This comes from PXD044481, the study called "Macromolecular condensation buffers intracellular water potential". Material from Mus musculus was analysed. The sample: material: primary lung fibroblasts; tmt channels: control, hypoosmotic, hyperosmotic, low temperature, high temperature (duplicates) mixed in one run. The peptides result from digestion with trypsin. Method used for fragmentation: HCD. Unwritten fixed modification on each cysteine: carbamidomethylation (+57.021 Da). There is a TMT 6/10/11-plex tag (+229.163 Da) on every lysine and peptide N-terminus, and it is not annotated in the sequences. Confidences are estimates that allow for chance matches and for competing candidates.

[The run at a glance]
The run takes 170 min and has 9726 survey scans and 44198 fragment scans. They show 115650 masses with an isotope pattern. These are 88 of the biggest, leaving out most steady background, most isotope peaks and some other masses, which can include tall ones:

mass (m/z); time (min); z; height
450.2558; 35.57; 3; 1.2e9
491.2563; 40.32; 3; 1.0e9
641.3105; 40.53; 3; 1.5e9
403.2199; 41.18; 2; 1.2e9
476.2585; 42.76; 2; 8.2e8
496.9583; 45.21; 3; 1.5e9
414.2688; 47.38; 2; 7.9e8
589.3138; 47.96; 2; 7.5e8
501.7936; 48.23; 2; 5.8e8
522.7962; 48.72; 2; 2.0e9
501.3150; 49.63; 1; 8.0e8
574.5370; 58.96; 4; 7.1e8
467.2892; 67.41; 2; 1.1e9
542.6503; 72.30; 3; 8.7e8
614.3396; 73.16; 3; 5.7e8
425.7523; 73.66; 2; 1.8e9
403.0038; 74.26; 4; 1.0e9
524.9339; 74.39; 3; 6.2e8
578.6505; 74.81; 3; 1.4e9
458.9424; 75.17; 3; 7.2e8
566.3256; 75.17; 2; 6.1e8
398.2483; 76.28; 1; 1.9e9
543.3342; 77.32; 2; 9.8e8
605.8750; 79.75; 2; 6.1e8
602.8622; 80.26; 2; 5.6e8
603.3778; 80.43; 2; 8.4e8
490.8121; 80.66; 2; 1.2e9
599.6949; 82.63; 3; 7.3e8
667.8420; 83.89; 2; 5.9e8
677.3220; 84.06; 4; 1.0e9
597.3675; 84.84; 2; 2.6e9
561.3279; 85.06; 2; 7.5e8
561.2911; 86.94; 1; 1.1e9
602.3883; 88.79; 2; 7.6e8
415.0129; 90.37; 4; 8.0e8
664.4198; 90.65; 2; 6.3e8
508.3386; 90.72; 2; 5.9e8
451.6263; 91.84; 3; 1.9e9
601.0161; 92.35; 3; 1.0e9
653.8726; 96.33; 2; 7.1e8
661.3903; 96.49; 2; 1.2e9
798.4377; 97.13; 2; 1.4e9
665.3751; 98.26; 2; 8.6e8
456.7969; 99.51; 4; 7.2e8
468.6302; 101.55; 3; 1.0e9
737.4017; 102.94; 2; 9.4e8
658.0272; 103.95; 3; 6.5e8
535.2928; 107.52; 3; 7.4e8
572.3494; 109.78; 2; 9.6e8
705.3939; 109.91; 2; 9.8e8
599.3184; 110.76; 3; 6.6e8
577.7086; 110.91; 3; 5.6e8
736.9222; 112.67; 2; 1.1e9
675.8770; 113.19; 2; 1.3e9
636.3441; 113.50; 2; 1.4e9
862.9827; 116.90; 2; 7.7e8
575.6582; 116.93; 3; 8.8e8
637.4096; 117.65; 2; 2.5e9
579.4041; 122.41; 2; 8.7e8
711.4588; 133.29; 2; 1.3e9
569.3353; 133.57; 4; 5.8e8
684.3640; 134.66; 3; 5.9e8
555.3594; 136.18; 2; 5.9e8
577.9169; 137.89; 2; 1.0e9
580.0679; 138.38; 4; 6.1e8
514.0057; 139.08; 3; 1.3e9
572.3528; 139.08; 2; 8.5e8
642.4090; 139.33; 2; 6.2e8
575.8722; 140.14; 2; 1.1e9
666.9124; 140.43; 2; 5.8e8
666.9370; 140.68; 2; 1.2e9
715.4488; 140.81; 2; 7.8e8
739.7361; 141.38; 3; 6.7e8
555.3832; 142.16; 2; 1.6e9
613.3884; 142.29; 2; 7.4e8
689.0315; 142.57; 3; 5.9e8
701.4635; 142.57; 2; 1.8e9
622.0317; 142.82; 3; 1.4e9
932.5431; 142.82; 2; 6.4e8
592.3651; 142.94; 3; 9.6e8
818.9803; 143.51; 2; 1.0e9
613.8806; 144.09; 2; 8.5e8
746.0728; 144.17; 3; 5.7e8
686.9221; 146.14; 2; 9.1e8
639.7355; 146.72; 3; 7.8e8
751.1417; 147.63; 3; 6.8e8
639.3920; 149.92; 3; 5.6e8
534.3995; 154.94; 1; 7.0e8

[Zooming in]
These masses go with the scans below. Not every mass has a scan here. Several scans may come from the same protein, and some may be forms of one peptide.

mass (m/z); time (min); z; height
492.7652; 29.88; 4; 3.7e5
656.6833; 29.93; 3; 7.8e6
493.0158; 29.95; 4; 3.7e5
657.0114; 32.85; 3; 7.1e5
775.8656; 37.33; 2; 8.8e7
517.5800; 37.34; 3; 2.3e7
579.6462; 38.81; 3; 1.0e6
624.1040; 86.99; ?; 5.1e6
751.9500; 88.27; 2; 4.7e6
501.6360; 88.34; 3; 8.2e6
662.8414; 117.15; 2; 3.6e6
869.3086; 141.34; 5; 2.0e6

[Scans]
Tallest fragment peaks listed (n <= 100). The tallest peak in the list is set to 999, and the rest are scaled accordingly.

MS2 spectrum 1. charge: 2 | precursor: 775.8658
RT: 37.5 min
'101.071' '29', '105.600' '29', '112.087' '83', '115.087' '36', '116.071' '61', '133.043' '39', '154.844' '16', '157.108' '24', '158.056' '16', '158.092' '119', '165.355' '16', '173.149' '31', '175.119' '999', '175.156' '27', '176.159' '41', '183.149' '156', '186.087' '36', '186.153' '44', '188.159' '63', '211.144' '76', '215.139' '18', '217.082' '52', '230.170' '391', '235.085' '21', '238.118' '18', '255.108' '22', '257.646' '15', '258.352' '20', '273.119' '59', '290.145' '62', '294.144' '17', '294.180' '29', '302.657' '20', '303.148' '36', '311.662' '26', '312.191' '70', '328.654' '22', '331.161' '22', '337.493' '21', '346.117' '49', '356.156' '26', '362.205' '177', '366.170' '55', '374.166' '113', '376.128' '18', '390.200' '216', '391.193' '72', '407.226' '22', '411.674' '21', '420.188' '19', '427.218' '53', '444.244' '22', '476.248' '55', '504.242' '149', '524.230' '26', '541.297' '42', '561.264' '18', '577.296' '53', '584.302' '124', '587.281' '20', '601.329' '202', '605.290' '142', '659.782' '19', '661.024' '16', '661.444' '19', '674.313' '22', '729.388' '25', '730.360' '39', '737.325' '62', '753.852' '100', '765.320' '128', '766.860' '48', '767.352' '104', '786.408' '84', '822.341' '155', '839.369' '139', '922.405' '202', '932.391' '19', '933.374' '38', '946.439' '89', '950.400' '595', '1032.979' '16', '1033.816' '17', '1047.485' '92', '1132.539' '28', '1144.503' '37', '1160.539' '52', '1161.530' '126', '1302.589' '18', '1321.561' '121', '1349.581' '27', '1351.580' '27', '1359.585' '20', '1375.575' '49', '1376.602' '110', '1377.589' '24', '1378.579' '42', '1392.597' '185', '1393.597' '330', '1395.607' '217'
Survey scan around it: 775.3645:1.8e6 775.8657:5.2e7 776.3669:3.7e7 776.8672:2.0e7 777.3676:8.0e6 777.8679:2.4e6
Peak assignments: 175.12 is y1 +R, 290.15 is y2 +D, 391.19 is y3 +T, 601.33 is y5 +PI, 729.39 is y6 +Q, 786.41 is y7 +G, 946.44 is y8 +C, 1047.49 is y9 +T, 1161.53 is y10 +N, 390.20 is b1 +C, 504.24 is b2 +N, 605.29 is b3 +T, 765.32 is b4 +C, 822.34 is b5 +G, 950.40 is b6 +Q, 1160.54 is b8 +PI, 1376.60 is b10 +TD, 157.11 is y1-H2O, 158.09 is y1-NH3, 273.12 is y2-NH3, 374.17 is y3-NH3, 584.30 is y5-NH3, 1144.50 is y10-NH3, 587.28 is b3-H2O, 932.39 is b6-H2O, 933.37 is b6-NH3, 1359.59 is b10-NH3, 362.21 is a1, 476.25 is a2, 577.30 is a3, 737.33 is a4, 922.41 is a6, 1132.54 is a8, 766.86 is parent-H2O++, 767.35 is parent-NH3++, 183.15 is internal PI-CO, 186.09 is internal GQ, 211.14 is internal PI, 215.14 is internal IT, 217.08 is internal TD, 294.18 is internal PIT-H2O, 312.19 is internal PIT, 346.12 is internal CGQ, 376.13 is internal NTC, 427.22 is internal PITD, 101.07 is Imm-Q, 112.09 is Imm-R-NH3, 133.04 is Imm-C(cam), 230.17 is cleaved tag
Ranked matches:
1. CNTCGQPITDR [0.99]
From: Zyxin (Zyx, Q62523)

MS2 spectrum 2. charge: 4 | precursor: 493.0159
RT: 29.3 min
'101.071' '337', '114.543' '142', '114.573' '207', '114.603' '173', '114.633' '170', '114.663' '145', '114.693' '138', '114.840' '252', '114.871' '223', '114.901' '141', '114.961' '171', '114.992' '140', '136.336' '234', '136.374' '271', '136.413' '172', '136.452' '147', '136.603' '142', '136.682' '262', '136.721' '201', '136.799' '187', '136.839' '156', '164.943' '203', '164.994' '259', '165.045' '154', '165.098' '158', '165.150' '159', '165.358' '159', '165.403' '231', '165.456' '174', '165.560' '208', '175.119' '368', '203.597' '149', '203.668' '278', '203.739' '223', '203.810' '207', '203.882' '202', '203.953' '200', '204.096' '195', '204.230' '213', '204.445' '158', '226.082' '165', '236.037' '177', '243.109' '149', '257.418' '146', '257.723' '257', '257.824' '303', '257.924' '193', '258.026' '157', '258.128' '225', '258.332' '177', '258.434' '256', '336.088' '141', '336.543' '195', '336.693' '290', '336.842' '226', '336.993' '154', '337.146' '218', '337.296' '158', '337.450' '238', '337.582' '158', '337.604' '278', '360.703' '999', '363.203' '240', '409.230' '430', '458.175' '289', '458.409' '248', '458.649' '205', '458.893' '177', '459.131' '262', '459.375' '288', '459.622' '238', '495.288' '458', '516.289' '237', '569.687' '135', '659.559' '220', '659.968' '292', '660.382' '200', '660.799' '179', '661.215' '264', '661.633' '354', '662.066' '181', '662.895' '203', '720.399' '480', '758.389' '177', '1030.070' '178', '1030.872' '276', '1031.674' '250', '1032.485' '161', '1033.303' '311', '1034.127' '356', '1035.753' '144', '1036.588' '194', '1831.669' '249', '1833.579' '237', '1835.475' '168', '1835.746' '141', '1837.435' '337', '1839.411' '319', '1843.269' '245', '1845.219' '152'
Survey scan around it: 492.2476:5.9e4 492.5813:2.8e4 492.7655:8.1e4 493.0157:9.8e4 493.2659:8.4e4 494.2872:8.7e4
Peak assignments: 175.12 is y1 +R, 516.29 is y4 +NQV, 758.39 is y6 +NQ, 495.29 is b2 +QH, 720.40 is b4 +PQ, 360.70 is b4++, 409.23 is b5++ +P, 101.07 is Imm-Q
Ranked matches:
1. QHPQPPPAQNQNQVR with an M+1 precursor [0.65]
From: Zyxin (Zyx, Q62523), if the peptide is right

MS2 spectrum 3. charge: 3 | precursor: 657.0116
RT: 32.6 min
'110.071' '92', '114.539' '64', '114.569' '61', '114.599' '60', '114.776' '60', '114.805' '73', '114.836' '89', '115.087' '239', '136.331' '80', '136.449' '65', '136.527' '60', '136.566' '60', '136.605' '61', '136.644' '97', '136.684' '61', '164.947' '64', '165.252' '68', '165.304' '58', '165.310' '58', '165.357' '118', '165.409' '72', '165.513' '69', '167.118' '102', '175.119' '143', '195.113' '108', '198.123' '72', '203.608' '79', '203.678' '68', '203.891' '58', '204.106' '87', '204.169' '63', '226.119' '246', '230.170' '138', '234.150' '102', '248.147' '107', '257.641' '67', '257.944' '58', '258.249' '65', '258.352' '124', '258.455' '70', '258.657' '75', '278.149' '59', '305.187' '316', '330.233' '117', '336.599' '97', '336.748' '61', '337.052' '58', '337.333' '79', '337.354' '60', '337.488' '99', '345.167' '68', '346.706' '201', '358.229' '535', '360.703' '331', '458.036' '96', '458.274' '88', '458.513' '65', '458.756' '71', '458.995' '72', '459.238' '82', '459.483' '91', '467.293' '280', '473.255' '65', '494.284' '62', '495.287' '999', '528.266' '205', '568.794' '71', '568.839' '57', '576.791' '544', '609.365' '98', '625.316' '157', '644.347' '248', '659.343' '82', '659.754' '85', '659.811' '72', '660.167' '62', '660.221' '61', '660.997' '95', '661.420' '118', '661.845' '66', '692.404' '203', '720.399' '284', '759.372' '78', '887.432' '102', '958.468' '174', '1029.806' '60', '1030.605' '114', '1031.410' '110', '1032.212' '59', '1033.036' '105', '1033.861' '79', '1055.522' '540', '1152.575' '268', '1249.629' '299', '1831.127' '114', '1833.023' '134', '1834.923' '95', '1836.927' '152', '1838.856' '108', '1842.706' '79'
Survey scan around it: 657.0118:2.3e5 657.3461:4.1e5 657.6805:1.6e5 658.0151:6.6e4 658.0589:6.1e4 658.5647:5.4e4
Peak assignments: 175.12 is y1 +R, 644.35 is y5, 759.37 is y6 +N[Deamidated], 887.43 is y7 +Q, 958.47 is y8 +A, 1055.52 is y9 +P, 528.27 is y9++, 1152.58 is y10 +P, 576.79 is y10++, 1249.63 is y11 +P, 625.32 is y11++, 358.23 is b1 +Q, 495.29 is b2 +H, 248.15 is b2++, 720.40 is b4 +PQ, 360.70 is b4++, 330.23 is a1, 467.29 is a2, 692.40 is a4, 167.12 is internal PP-CO, 195.11 is internal PP, 198.12 is internal PQ-CO, 226.12 is internal PQ, 110.07 is Imm-H, 230.17 is cleaved tag
Ranked matches:
1. QHPQPPPAQN[Deamidated]QNQVR [0.95]
From: Zyxin (Zyx, Q62523)

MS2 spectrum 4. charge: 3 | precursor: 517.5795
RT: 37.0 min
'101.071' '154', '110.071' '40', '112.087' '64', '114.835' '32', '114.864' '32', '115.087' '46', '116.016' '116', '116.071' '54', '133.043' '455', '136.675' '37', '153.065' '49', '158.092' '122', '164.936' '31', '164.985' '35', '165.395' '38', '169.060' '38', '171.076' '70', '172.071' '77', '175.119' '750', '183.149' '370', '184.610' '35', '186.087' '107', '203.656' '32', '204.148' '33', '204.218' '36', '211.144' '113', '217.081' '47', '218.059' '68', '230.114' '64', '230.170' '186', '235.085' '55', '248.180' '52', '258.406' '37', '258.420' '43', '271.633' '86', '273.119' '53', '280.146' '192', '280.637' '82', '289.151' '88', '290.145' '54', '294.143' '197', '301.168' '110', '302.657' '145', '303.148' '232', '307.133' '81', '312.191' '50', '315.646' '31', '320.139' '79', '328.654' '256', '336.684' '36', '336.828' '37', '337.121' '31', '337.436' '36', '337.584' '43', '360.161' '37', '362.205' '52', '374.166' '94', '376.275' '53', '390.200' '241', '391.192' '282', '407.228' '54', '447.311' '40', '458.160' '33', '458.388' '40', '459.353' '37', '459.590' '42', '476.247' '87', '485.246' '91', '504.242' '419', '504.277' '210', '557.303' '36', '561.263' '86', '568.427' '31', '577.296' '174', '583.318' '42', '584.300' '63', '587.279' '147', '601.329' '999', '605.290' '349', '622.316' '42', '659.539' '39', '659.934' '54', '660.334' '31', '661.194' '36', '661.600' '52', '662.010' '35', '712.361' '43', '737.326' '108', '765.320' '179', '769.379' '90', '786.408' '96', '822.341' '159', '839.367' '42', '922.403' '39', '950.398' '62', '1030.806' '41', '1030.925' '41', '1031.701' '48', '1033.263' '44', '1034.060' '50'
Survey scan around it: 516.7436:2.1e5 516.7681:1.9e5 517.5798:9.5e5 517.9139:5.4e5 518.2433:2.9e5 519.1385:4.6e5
Same neutral mass as scan 1, in a different charge state and at about the same time. The peaks in common include scan 1's b4, b5, b6, y1, y2, y3, y5 and y7.
Peak assignments: 175.12 is y1 +R, 290.15 is y2 +D, 391.19 is y3 +T, 504.28 is y4 +I, 601.33 is y5 +P, 301.17 is y5++, 786.41 is y7 +GQ, 390.20 is b1 +C, 504.24 is b2 +N, 605.29 is b3 +T, 765.32 is b4 +C, 822.34 is b5 +G, 950.40 is b6 +Q, 158.09 is y1-NH3, 273.12 is y2-NH3, 374.17 is y3-NH3, 583.32 is y5-H2O, 584.30 is y5-NH3, 712.36 is y6-NH3, 769.38 is y7-NH3, 587.28 is b3-H2O, 362.21 is a1, 476.25 is a2, 577.30 is a3, 737.33 is a4, 922.40 is a6, 183.15 is internal PI-CO, 186.09 is internal GQ, 211.14 is internal PI, 217.08 is internal TD, 218.06 is internal CG, 312.19 is internal PIT, 101.07 is Imm-Q, 112.09 is Imm-R-NH3, 133.04 is Imm-C(cam), 230.17 is cleaved tag
Ranked matches:
1. CNTCGQPITDR [0.99]
From: Zyxin (Zyx, Q62523)

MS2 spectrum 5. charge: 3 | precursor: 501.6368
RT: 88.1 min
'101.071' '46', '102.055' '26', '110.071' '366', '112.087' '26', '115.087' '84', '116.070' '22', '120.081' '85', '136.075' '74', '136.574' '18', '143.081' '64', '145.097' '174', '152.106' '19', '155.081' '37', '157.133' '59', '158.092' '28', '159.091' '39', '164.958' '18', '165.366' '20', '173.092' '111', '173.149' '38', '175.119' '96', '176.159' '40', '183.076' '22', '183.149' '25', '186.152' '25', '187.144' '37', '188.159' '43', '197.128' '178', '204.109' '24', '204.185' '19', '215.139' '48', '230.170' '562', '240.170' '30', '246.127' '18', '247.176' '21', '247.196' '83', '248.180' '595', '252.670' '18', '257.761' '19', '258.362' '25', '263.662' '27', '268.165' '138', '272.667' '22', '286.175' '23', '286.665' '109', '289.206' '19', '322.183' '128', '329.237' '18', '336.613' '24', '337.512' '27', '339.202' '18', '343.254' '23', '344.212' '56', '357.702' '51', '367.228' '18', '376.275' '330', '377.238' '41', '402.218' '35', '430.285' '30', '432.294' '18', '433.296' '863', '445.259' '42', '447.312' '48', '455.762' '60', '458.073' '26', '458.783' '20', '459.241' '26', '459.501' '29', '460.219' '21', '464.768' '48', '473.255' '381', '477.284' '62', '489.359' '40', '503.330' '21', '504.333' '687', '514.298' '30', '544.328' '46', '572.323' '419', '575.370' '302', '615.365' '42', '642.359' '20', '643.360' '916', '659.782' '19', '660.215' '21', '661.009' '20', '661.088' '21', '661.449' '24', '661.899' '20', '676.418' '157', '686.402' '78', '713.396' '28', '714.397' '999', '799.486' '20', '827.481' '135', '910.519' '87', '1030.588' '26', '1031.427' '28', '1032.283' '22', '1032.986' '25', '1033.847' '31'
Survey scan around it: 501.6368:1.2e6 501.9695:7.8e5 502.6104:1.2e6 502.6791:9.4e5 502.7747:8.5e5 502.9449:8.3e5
Peak assignments: 376.28 is y1 +K, 433.30 is y2 +G, 504.33 is y3 +A, 252.67 is y3++, 575.37 is y4 +A, 676.42 is y5 +T, 344.21 is b1 +N, 473.26 is b2 +E, 572.32 is b3 +V, 643.36 is b4 +A, 714.40 is b5 +A, 827.48 is b6 +L, 910.52 is b7-H2O, 445.26 is a2, 544.33 is a3, 615.37 is a4, 686.40 is a5, 799.49 is a6, 115.09 is internal AA-CO, 143.08 is internal AA, 145.10 is internal TA-CO, 155.08 is internal TA-H2O, 173.09 is internal TA, 187.14 is internal LT-CO, 197.13 is internal LT-H2O, 215.14 is internal LT, 268.17 is internal ALT-H2O, 286.18 is internal ALT, 102.06 is Imm-E, 230.17 is cleaved tag
Ranked matches:
1. NEVAALTAAGK [0.99]
From: ATP synthase F(1) complex subunit gamma, mitochondrial (Atp5f1c, Q91VR2)

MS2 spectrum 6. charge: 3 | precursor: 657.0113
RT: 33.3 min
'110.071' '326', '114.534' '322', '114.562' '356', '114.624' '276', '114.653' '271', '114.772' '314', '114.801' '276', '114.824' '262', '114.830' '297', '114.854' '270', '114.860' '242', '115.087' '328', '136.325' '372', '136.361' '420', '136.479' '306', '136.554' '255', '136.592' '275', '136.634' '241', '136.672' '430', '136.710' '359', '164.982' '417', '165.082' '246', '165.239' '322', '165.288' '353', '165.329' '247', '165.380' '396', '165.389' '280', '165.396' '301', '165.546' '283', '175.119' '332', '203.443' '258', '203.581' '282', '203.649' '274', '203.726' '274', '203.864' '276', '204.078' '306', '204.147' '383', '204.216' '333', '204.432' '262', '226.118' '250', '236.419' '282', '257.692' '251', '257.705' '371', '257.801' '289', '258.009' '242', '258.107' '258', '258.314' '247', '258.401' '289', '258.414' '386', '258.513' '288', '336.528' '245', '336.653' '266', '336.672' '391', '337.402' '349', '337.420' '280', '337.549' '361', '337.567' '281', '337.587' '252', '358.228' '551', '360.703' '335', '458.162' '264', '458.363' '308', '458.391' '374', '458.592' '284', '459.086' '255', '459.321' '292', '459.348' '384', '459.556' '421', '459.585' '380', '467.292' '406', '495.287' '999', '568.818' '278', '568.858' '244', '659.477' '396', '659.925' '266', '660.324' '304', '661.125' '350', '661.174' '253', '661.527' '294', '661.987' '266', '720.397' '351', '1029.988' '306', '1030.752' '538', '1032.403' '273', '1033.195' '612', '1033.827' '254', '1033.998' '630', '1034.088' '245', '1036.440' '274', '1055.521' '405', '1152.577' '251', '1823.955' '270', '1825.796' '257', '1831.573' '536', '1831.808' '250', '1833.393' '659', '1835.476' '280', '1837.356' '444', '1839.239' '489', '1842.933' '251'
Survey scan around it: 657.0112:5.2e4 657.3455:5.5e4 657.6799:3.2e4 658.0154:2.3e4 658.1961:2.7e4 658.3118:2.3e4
Peak assignments: 175.12 is y1 +R, 1055.52 is y9, 1152.58 is y10 +P, 358.23 is b1 +Q, 495.29 is b2 +H, 720.40 is b4 +PQ, 360.70 is b4++, 467.29 is a2, 110.07 is Imm-H
Ranked matches:
1. QHPQPPPAQN[Deamidated]QNQVR [0.20]
2. QHPQPPPAQNQN[Deamidated]QVR [0.15]
3. QHPQPPPAQNQ[Deamidated]NQVR [0.10]
4. QHPQPPPAQNQNQ[Deamidated]VR [0.10]
From: Zyxin (Zyx, Q62523), if the peptide is right

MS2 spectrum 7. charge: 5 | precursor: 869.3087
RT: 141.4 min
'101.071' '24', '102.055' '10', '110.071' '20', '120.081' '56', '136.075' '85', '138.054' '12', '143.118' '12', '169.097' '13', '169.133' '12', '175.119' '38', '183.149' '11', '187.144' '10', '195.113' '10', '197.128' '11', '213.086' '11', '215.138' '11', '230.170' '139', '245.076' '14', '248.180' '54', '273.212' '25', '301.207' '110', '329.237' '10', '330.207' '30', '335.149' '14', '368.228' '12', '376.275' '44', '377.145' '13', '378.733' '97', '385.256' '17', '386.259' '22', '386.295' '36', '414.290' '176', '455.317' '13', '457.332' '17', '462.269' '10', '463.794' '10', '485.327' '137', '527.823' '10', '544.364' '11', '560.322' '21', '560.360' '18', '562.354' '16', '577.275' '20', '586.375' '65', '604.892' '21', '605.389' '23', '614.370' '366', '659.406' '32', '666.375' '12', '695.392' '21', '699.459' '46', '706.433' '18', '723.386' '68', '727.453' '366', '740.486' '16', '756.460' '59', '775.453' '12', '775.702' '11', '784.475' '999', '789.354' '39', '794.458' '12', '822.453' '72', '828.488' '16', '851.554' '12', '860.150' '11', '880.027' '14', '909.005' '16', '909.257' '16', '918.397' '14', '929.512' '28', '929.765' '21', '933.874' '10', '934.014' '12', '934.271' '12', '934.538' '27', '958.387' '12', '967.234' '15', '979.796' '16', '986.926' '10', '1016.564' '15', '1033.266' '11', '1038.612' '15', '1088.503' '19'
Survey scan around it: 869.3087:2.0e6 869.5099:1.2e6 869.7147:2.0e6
Peak assignments: 376.28 is y1 +K, 562.35 is y2 +W, 659.41 is y3 +P, 330.21 is y3++, 756.46 is y4 +P, 378.73 is y4++, 329.24 is b1 +V, 560.32 is b4 +SSG, 723.39 is b5 +Y, 822.45 is b6 +V, 1016.56 is b8 +PP, 695.39 is a5, 794.46 is a6, 120.08 is Imm-F, 136.08 is Imm-Y, 230.17 is cleaved tag
Ranked matches:
1. VSSGYVPPPVATPFVPKPSTKPAPGGTAPLPPWK with an M+1 precursor [0.90]
From: Zyxin (Zyx, Q62523)

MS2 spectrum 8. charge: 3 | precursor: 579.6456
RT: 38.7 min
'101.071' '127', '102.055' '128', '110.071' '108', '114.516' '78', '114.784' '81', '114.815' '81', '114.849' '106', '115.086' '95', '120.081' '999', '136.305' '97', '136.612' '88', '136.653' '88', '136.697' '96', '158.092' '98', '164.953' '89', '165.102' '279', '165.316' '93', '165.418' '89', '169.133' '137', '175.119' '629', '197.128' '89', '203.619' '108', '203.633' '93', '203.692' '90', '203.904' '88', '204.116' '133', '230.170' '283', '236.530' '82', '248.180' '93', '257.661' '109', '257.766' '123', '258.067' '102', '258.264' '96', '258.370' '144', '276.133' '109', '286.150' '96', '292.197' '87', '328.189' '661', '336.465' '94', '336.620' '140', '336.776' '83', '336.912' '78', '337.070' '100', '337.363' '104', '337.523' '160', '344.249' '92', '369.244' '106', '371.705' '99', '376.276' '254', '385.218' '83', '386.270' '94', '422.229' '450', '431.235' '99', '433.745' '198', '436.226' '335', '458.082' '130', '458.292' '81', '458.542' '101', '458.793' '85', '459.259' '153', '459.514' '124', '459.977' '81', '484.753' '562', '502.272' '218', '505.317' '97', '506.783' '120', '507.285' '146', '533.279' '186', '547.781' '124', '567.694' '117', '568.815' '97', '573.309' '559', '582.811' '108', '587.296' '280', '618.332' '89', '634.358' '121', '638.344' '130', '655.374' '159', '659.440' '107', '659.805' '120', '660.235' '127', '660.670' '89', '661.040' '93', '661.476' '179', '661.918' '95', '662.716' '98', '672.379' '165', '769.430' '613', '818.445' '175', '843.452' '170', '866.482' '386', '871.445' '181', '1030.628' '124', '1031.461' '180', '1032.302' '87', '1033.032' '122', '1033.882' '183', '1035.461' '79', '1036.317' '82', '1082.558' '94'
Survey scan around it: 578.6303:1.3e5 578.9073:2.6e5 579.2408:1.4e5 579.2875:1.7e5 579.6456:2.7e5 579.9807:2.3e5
Peak assignments: 175.12 is y1 +R, 431.24 is y4 +GAQ, 502.27 is y5 +A, 573.31 is y6 +A, 672.38 is y7 +V, 769.43 is y8 +P, 385.22 is y8++, 866.48 is y9 +P, 433.75 is y9++, 1082.56 is y11 +SE, 386.27 is b1 +R, 655.37 is b4 +PGD, 328.19 is b4++, 371.71 is b5++ +S, 871.45 is b6 +E, 436.23 is b6++, 484.75 is b7++ +P, 533.28 is b8++ +P, 582.81 is b9++ +V, 618.33 is b10++ +A, 158.09 is y1-NH3, 286.15 is y2-NH3, 638.34 is b4-NH3, 843.45 is a6, 101.07 is Imm-Q, 102.06 is Imm-E, 230.17 is cleaved tag
Ranked matches:
1. RPGDSEPPVAAGAQR [0.99]
From: Zyxin (Zyx, Q62523)

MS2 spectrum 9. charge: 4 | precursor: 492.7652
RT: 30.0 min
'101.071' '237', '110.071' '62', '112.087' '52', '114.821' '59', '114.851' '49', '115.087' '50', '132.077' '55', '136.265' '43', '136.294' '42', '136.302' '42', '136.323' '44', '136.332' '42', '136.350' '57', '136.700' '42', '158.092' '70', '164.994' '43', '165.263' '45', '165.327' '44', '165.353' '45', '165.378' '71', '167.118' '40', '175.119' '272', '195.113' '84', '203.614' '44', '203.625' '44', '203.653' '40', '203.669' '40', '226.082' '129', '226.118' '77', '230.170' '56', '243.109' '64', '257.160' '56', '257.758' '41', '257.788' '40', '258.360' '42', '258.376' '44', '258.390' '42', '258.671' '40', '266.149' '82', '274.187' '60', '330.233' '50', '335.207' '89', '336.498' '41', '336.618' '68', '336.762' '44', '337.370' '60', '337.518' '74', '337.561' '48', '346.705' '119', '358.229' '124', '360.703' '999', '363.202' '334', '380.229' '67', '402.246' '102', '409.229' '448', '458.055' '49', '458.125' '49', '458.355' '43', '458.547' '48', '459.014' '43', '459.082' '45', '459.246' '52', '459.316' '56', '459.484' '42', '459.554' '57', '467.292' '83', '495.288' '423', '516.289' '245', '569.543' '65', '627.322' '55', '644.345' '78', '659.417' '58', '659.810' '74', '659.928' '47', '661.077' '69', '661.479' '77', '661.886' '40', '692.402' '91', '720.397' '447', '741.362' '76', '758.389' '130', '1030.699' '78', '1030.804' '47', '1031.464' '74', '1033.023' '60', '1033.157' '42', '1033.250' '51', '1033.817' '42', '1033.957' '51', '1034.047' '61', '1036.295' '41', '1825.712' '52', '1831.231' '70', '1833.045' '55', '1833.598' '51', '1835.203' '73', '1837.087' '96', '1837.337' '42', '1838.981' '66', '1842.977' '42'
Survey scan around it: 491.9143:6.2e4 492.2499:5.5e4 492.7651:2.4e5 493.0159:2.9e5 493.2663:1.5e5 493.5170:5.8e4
Relative to scan 3, this peptide measures about 0.98 Da lighter. Shared peaks include scan 3's b1, b2, b4, b4++, y1 and y5. Shifted by that mass: that scan's y6 to 758.39.
Peak assignments: 175.12 is y1 +R, 274.19 is y2 +V, 402.25 is y3 +Q, 516.29 is y4 +N, 644.35 is y5 +Q, 758.39 is y6 +N, 358.23 is b1 +Q, 495.29 is b2 +H, 720.40 is b4 +PQ, 360.70 is b4++, 409.23 is b5++ +P, 158.09 is y1-NH3, 257.16 is y2-NH3, 627.32 is y5-NH3, 741.36 is y6-NH3, 330.23 is a1, 467.29 is a2, 692.40 is a4, 167.12 is internal PP-CO, 195.11 is internal PP, 226.12 is internal PQ, 243.11 is internal QN, 266.15 is internal PPA, 363.20 is internal PPPA, 101.07 is Imm-Q, 110.07 is Imm-H, 112.09 is Imm-R-NH3, 230.17 is cleaved tag
Ranked matches:
1. QHPQPPPAQNQNQVR [0.99]
From: Zyxin (Zyx, Q62523)

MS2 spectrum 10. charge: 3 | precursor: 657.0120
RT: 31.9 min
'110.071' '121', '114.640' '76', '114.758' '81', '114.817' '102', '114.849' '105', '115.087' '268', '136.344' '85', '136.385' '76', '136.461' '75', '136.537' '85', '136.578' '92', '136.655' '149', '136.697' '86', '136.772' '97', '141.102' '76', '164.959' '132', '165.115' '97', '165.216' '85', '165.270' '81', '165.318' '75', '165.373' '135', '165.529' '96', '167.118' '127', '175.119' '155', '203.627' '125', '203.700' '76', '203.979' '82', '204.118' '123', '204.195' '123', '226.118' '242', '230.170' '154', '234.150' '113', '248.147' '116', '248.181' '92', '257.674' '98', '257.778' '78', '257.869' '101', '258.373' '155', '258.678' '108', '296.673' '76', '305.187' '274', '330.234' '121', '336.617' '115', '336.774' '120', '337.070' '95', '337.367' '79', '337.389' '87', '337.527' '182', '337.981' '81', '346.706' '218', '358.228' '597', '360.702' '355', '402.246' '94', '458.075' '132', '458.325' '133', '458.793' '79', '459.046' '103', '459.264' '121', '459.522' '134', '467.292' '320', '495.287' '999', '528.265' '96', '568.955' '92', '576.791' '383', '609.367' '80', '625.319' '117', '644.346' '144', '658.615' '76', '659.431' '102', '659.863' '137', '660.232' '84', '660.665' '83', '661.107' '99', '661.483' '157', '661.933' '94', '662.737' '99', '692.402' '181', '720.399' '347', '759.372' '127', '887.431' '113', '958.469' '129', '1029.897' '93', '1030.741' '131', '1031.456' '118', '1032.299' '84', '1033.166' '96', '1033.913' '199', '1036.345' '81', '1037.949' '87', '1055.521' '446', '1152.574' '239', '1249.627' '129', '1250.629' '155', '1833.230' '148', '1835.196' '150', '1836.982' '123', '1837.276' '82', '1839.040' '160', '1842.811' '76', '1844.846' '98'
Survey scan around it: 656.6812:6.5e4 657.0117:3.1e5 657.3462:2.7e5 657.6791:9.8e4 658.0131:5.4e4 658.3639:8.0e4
The same precursor as scan 3. The peaks in common include that scan's y7, y8, y9, y9++, y10, y10++, y11 and y11++.
Peak assignments: 175.12 is y1 +R, 402.25 is y3 +QV, 644.35 is y5 +QN, 759.37 is y6 +N[Deamidated], 887.43 is y7 +Q, 958.47 is y8 +A, 1055.52 is y9 +P, 528.27 is y9++, 1152.57 is y10 +P, 576.79 is y10++, 1249.63 is y11 +P, 625.32 is y11++, 358.23 is b1 +Q, 495.29 is b2 +H, 248.15 is b2++, 296.67 is b3++ +P, 720.40 is b4 +Q, 360.70 is b4++, 330.23 is a1, 467.29 is a2, 692.40 is a4, 110.07 is Imm-H, 230.17 is cleaved tag, 1250.63 is y11 iso1
Ranked matches:
1. QHPQPPPAQN[Deamidated]QNQVR [0.95]
From: Zyxin (Zyx, Q62523)

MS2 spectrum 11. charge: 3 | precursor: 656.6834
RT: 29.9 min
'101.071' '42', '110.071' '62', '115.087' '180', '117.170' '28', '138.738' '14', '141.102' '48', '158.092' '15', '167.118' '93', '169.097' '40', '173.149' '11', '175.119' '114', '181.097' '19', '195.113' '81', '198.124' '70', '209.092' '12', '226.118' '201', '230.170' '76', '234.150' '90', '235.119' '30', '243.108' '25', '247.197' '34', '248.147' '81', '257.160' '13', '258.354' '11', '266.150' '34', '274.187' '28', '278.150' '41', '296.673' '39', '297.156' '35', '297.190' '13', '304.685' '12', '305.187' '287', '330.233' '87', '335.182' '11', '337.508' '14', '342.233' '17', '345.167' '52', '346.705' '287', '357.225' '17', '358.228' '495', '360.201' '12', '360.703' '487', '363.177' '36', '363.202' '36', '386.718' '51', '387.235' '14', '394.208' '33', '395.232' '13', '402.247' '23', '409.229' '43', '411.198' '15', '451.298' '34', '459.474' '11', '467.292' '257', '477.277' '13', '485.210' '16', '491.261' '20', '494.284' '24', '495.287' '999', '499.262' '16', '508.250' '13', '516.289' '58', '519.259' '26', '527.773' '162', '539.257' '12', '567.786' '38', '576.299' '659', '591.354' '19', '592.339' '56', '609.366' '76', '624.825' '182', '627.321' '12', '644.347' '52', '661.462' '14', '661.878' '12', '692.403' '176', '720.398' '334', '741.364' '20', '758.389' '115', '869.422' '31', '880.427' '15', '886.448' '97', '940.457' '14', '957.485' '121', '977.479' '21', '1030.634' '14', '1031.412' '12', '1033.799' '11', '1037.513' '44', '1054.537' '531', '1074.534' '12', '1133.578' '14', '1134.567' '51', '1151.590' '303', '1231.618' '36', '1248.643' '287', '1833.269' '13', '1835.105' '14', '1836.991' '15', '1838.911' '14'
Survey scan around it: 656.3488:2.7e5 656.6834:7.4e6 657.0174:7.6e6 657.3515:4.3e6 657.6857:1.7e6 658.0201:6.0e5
The same neutral mass as scan 9, in a different charge state and at about the same time. The peaks in common include scan 9's b4++, b5++, y1, y2, y3, y4, y5 and y6.
Peak assignments: 175.12 is y1 +R, 274.19 is y2 +V, 402.25 is y3 +Q, 516.29 is y4 +N, 644.35 is y5 +Q, 758.39 is y6 +N, 886.45 is y7 +Q, 957.49 is y8 +A, 1054.54 is y9 +P, 527.77 is y9++, 1151.59 is y10 +P, 576.30 is y10++, 1248.64 is y11 +P, 624.83 is y11++, 358.23 is b1 +Q, 495.29 is b2 +H, 248.15 is b2++, 592.34 is b3 +P, 296.67 is b3++, 720.40 is b4 +Q, 360.70 is b4++, 409.23 is b5++ +P, 158.09 is y1-NH3, 257.16 is y2-NH3, 499.26 is y4-NH3, 627.32 is y5-NH3, 741.36 is y6-NH3, 869.42 is y7-NH3, 940.46 is y8-NH3, 1037.51 is y9-NH3, 519.26 is y9-NH3++, 1134.57 is y10-NH3, 567.79 is y10-NH3++, 1231.62 is y11-NH3, 477.28 is b2-H2O, 330.23 is a1, 467.29 is a2, 692.40 is a4, 141.10 is internal PA-CO, 167.12 is internal PP-CO, 169.10 is internal PA, 195.11 is internal PP, 198.12 is internal PQ-CO, 226.12 is internal PQ, 235.12 is internal HP, 243.11 is internal QN, 266.15 is internal PPA, 297.16 is internal PAQ, 363.18 is internal HPQ, 363.20 is internal PPPA, 394.21 is internal PPAQ, 411.20 is internal PAQN, 485.21 is internal QNQN, 491.26 is internal PPPAQ, 508.25 is internal PPAQN, 539.26 is internal PAQNQ, 101.07 is Imm-Q, 110.07 is Imm-H, 230.17 is cleaved tag
Ranked matches:
1. QHPQPPPAQNQNQVR [0.99]
From: Zyxin (Zyx, Q62523)

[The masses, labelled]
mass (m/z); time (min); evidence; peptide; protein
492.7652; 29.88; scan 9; QHPQPPPAQNQNQVR; Zyx
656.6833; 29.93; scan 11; QHPQPPPAQNQNQVR; Zyx
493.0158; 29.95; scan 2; QHPQPPPAQNQNQVR with an M+1 precursor (uncertain); Zyx, if the peptide is right
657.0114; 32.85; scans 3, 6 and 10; QHPQPPPAQN[Deamidated]QNQVR; Zyx
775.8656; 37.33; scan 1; CNTCGQPITDR; Zyx
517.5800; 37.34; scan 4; CNTCGQPITDR; Zyx
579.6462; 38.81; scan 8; RPGDSEPPVAAGAQR; Zyx
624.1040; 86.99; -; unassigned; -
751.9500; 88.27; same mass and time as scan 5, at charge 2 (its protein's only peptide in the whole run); NEVAALTAAGK; Atp5f1c (rests on one peptide)
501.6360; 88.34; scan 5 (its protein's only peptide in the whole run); NEVAALTAAGK; Atp5f1c (rests on one peptide)
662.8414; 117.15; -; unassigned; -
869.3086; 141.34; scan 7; VSSGYVPPPVATPFVPKPSTKPAPGGTAPLPPWK with an M+1 precursor; Zyx

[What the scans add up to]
- Scans 1, 3, 4, 7, 8, 9, 10 and 11: 4 peptides of Zyxin (Zyx, Q62523). These scans cover residues 40-54, 169-202, 321-335 and 436-446 of its 564 residues. Scans 2 and 6 may belong here too.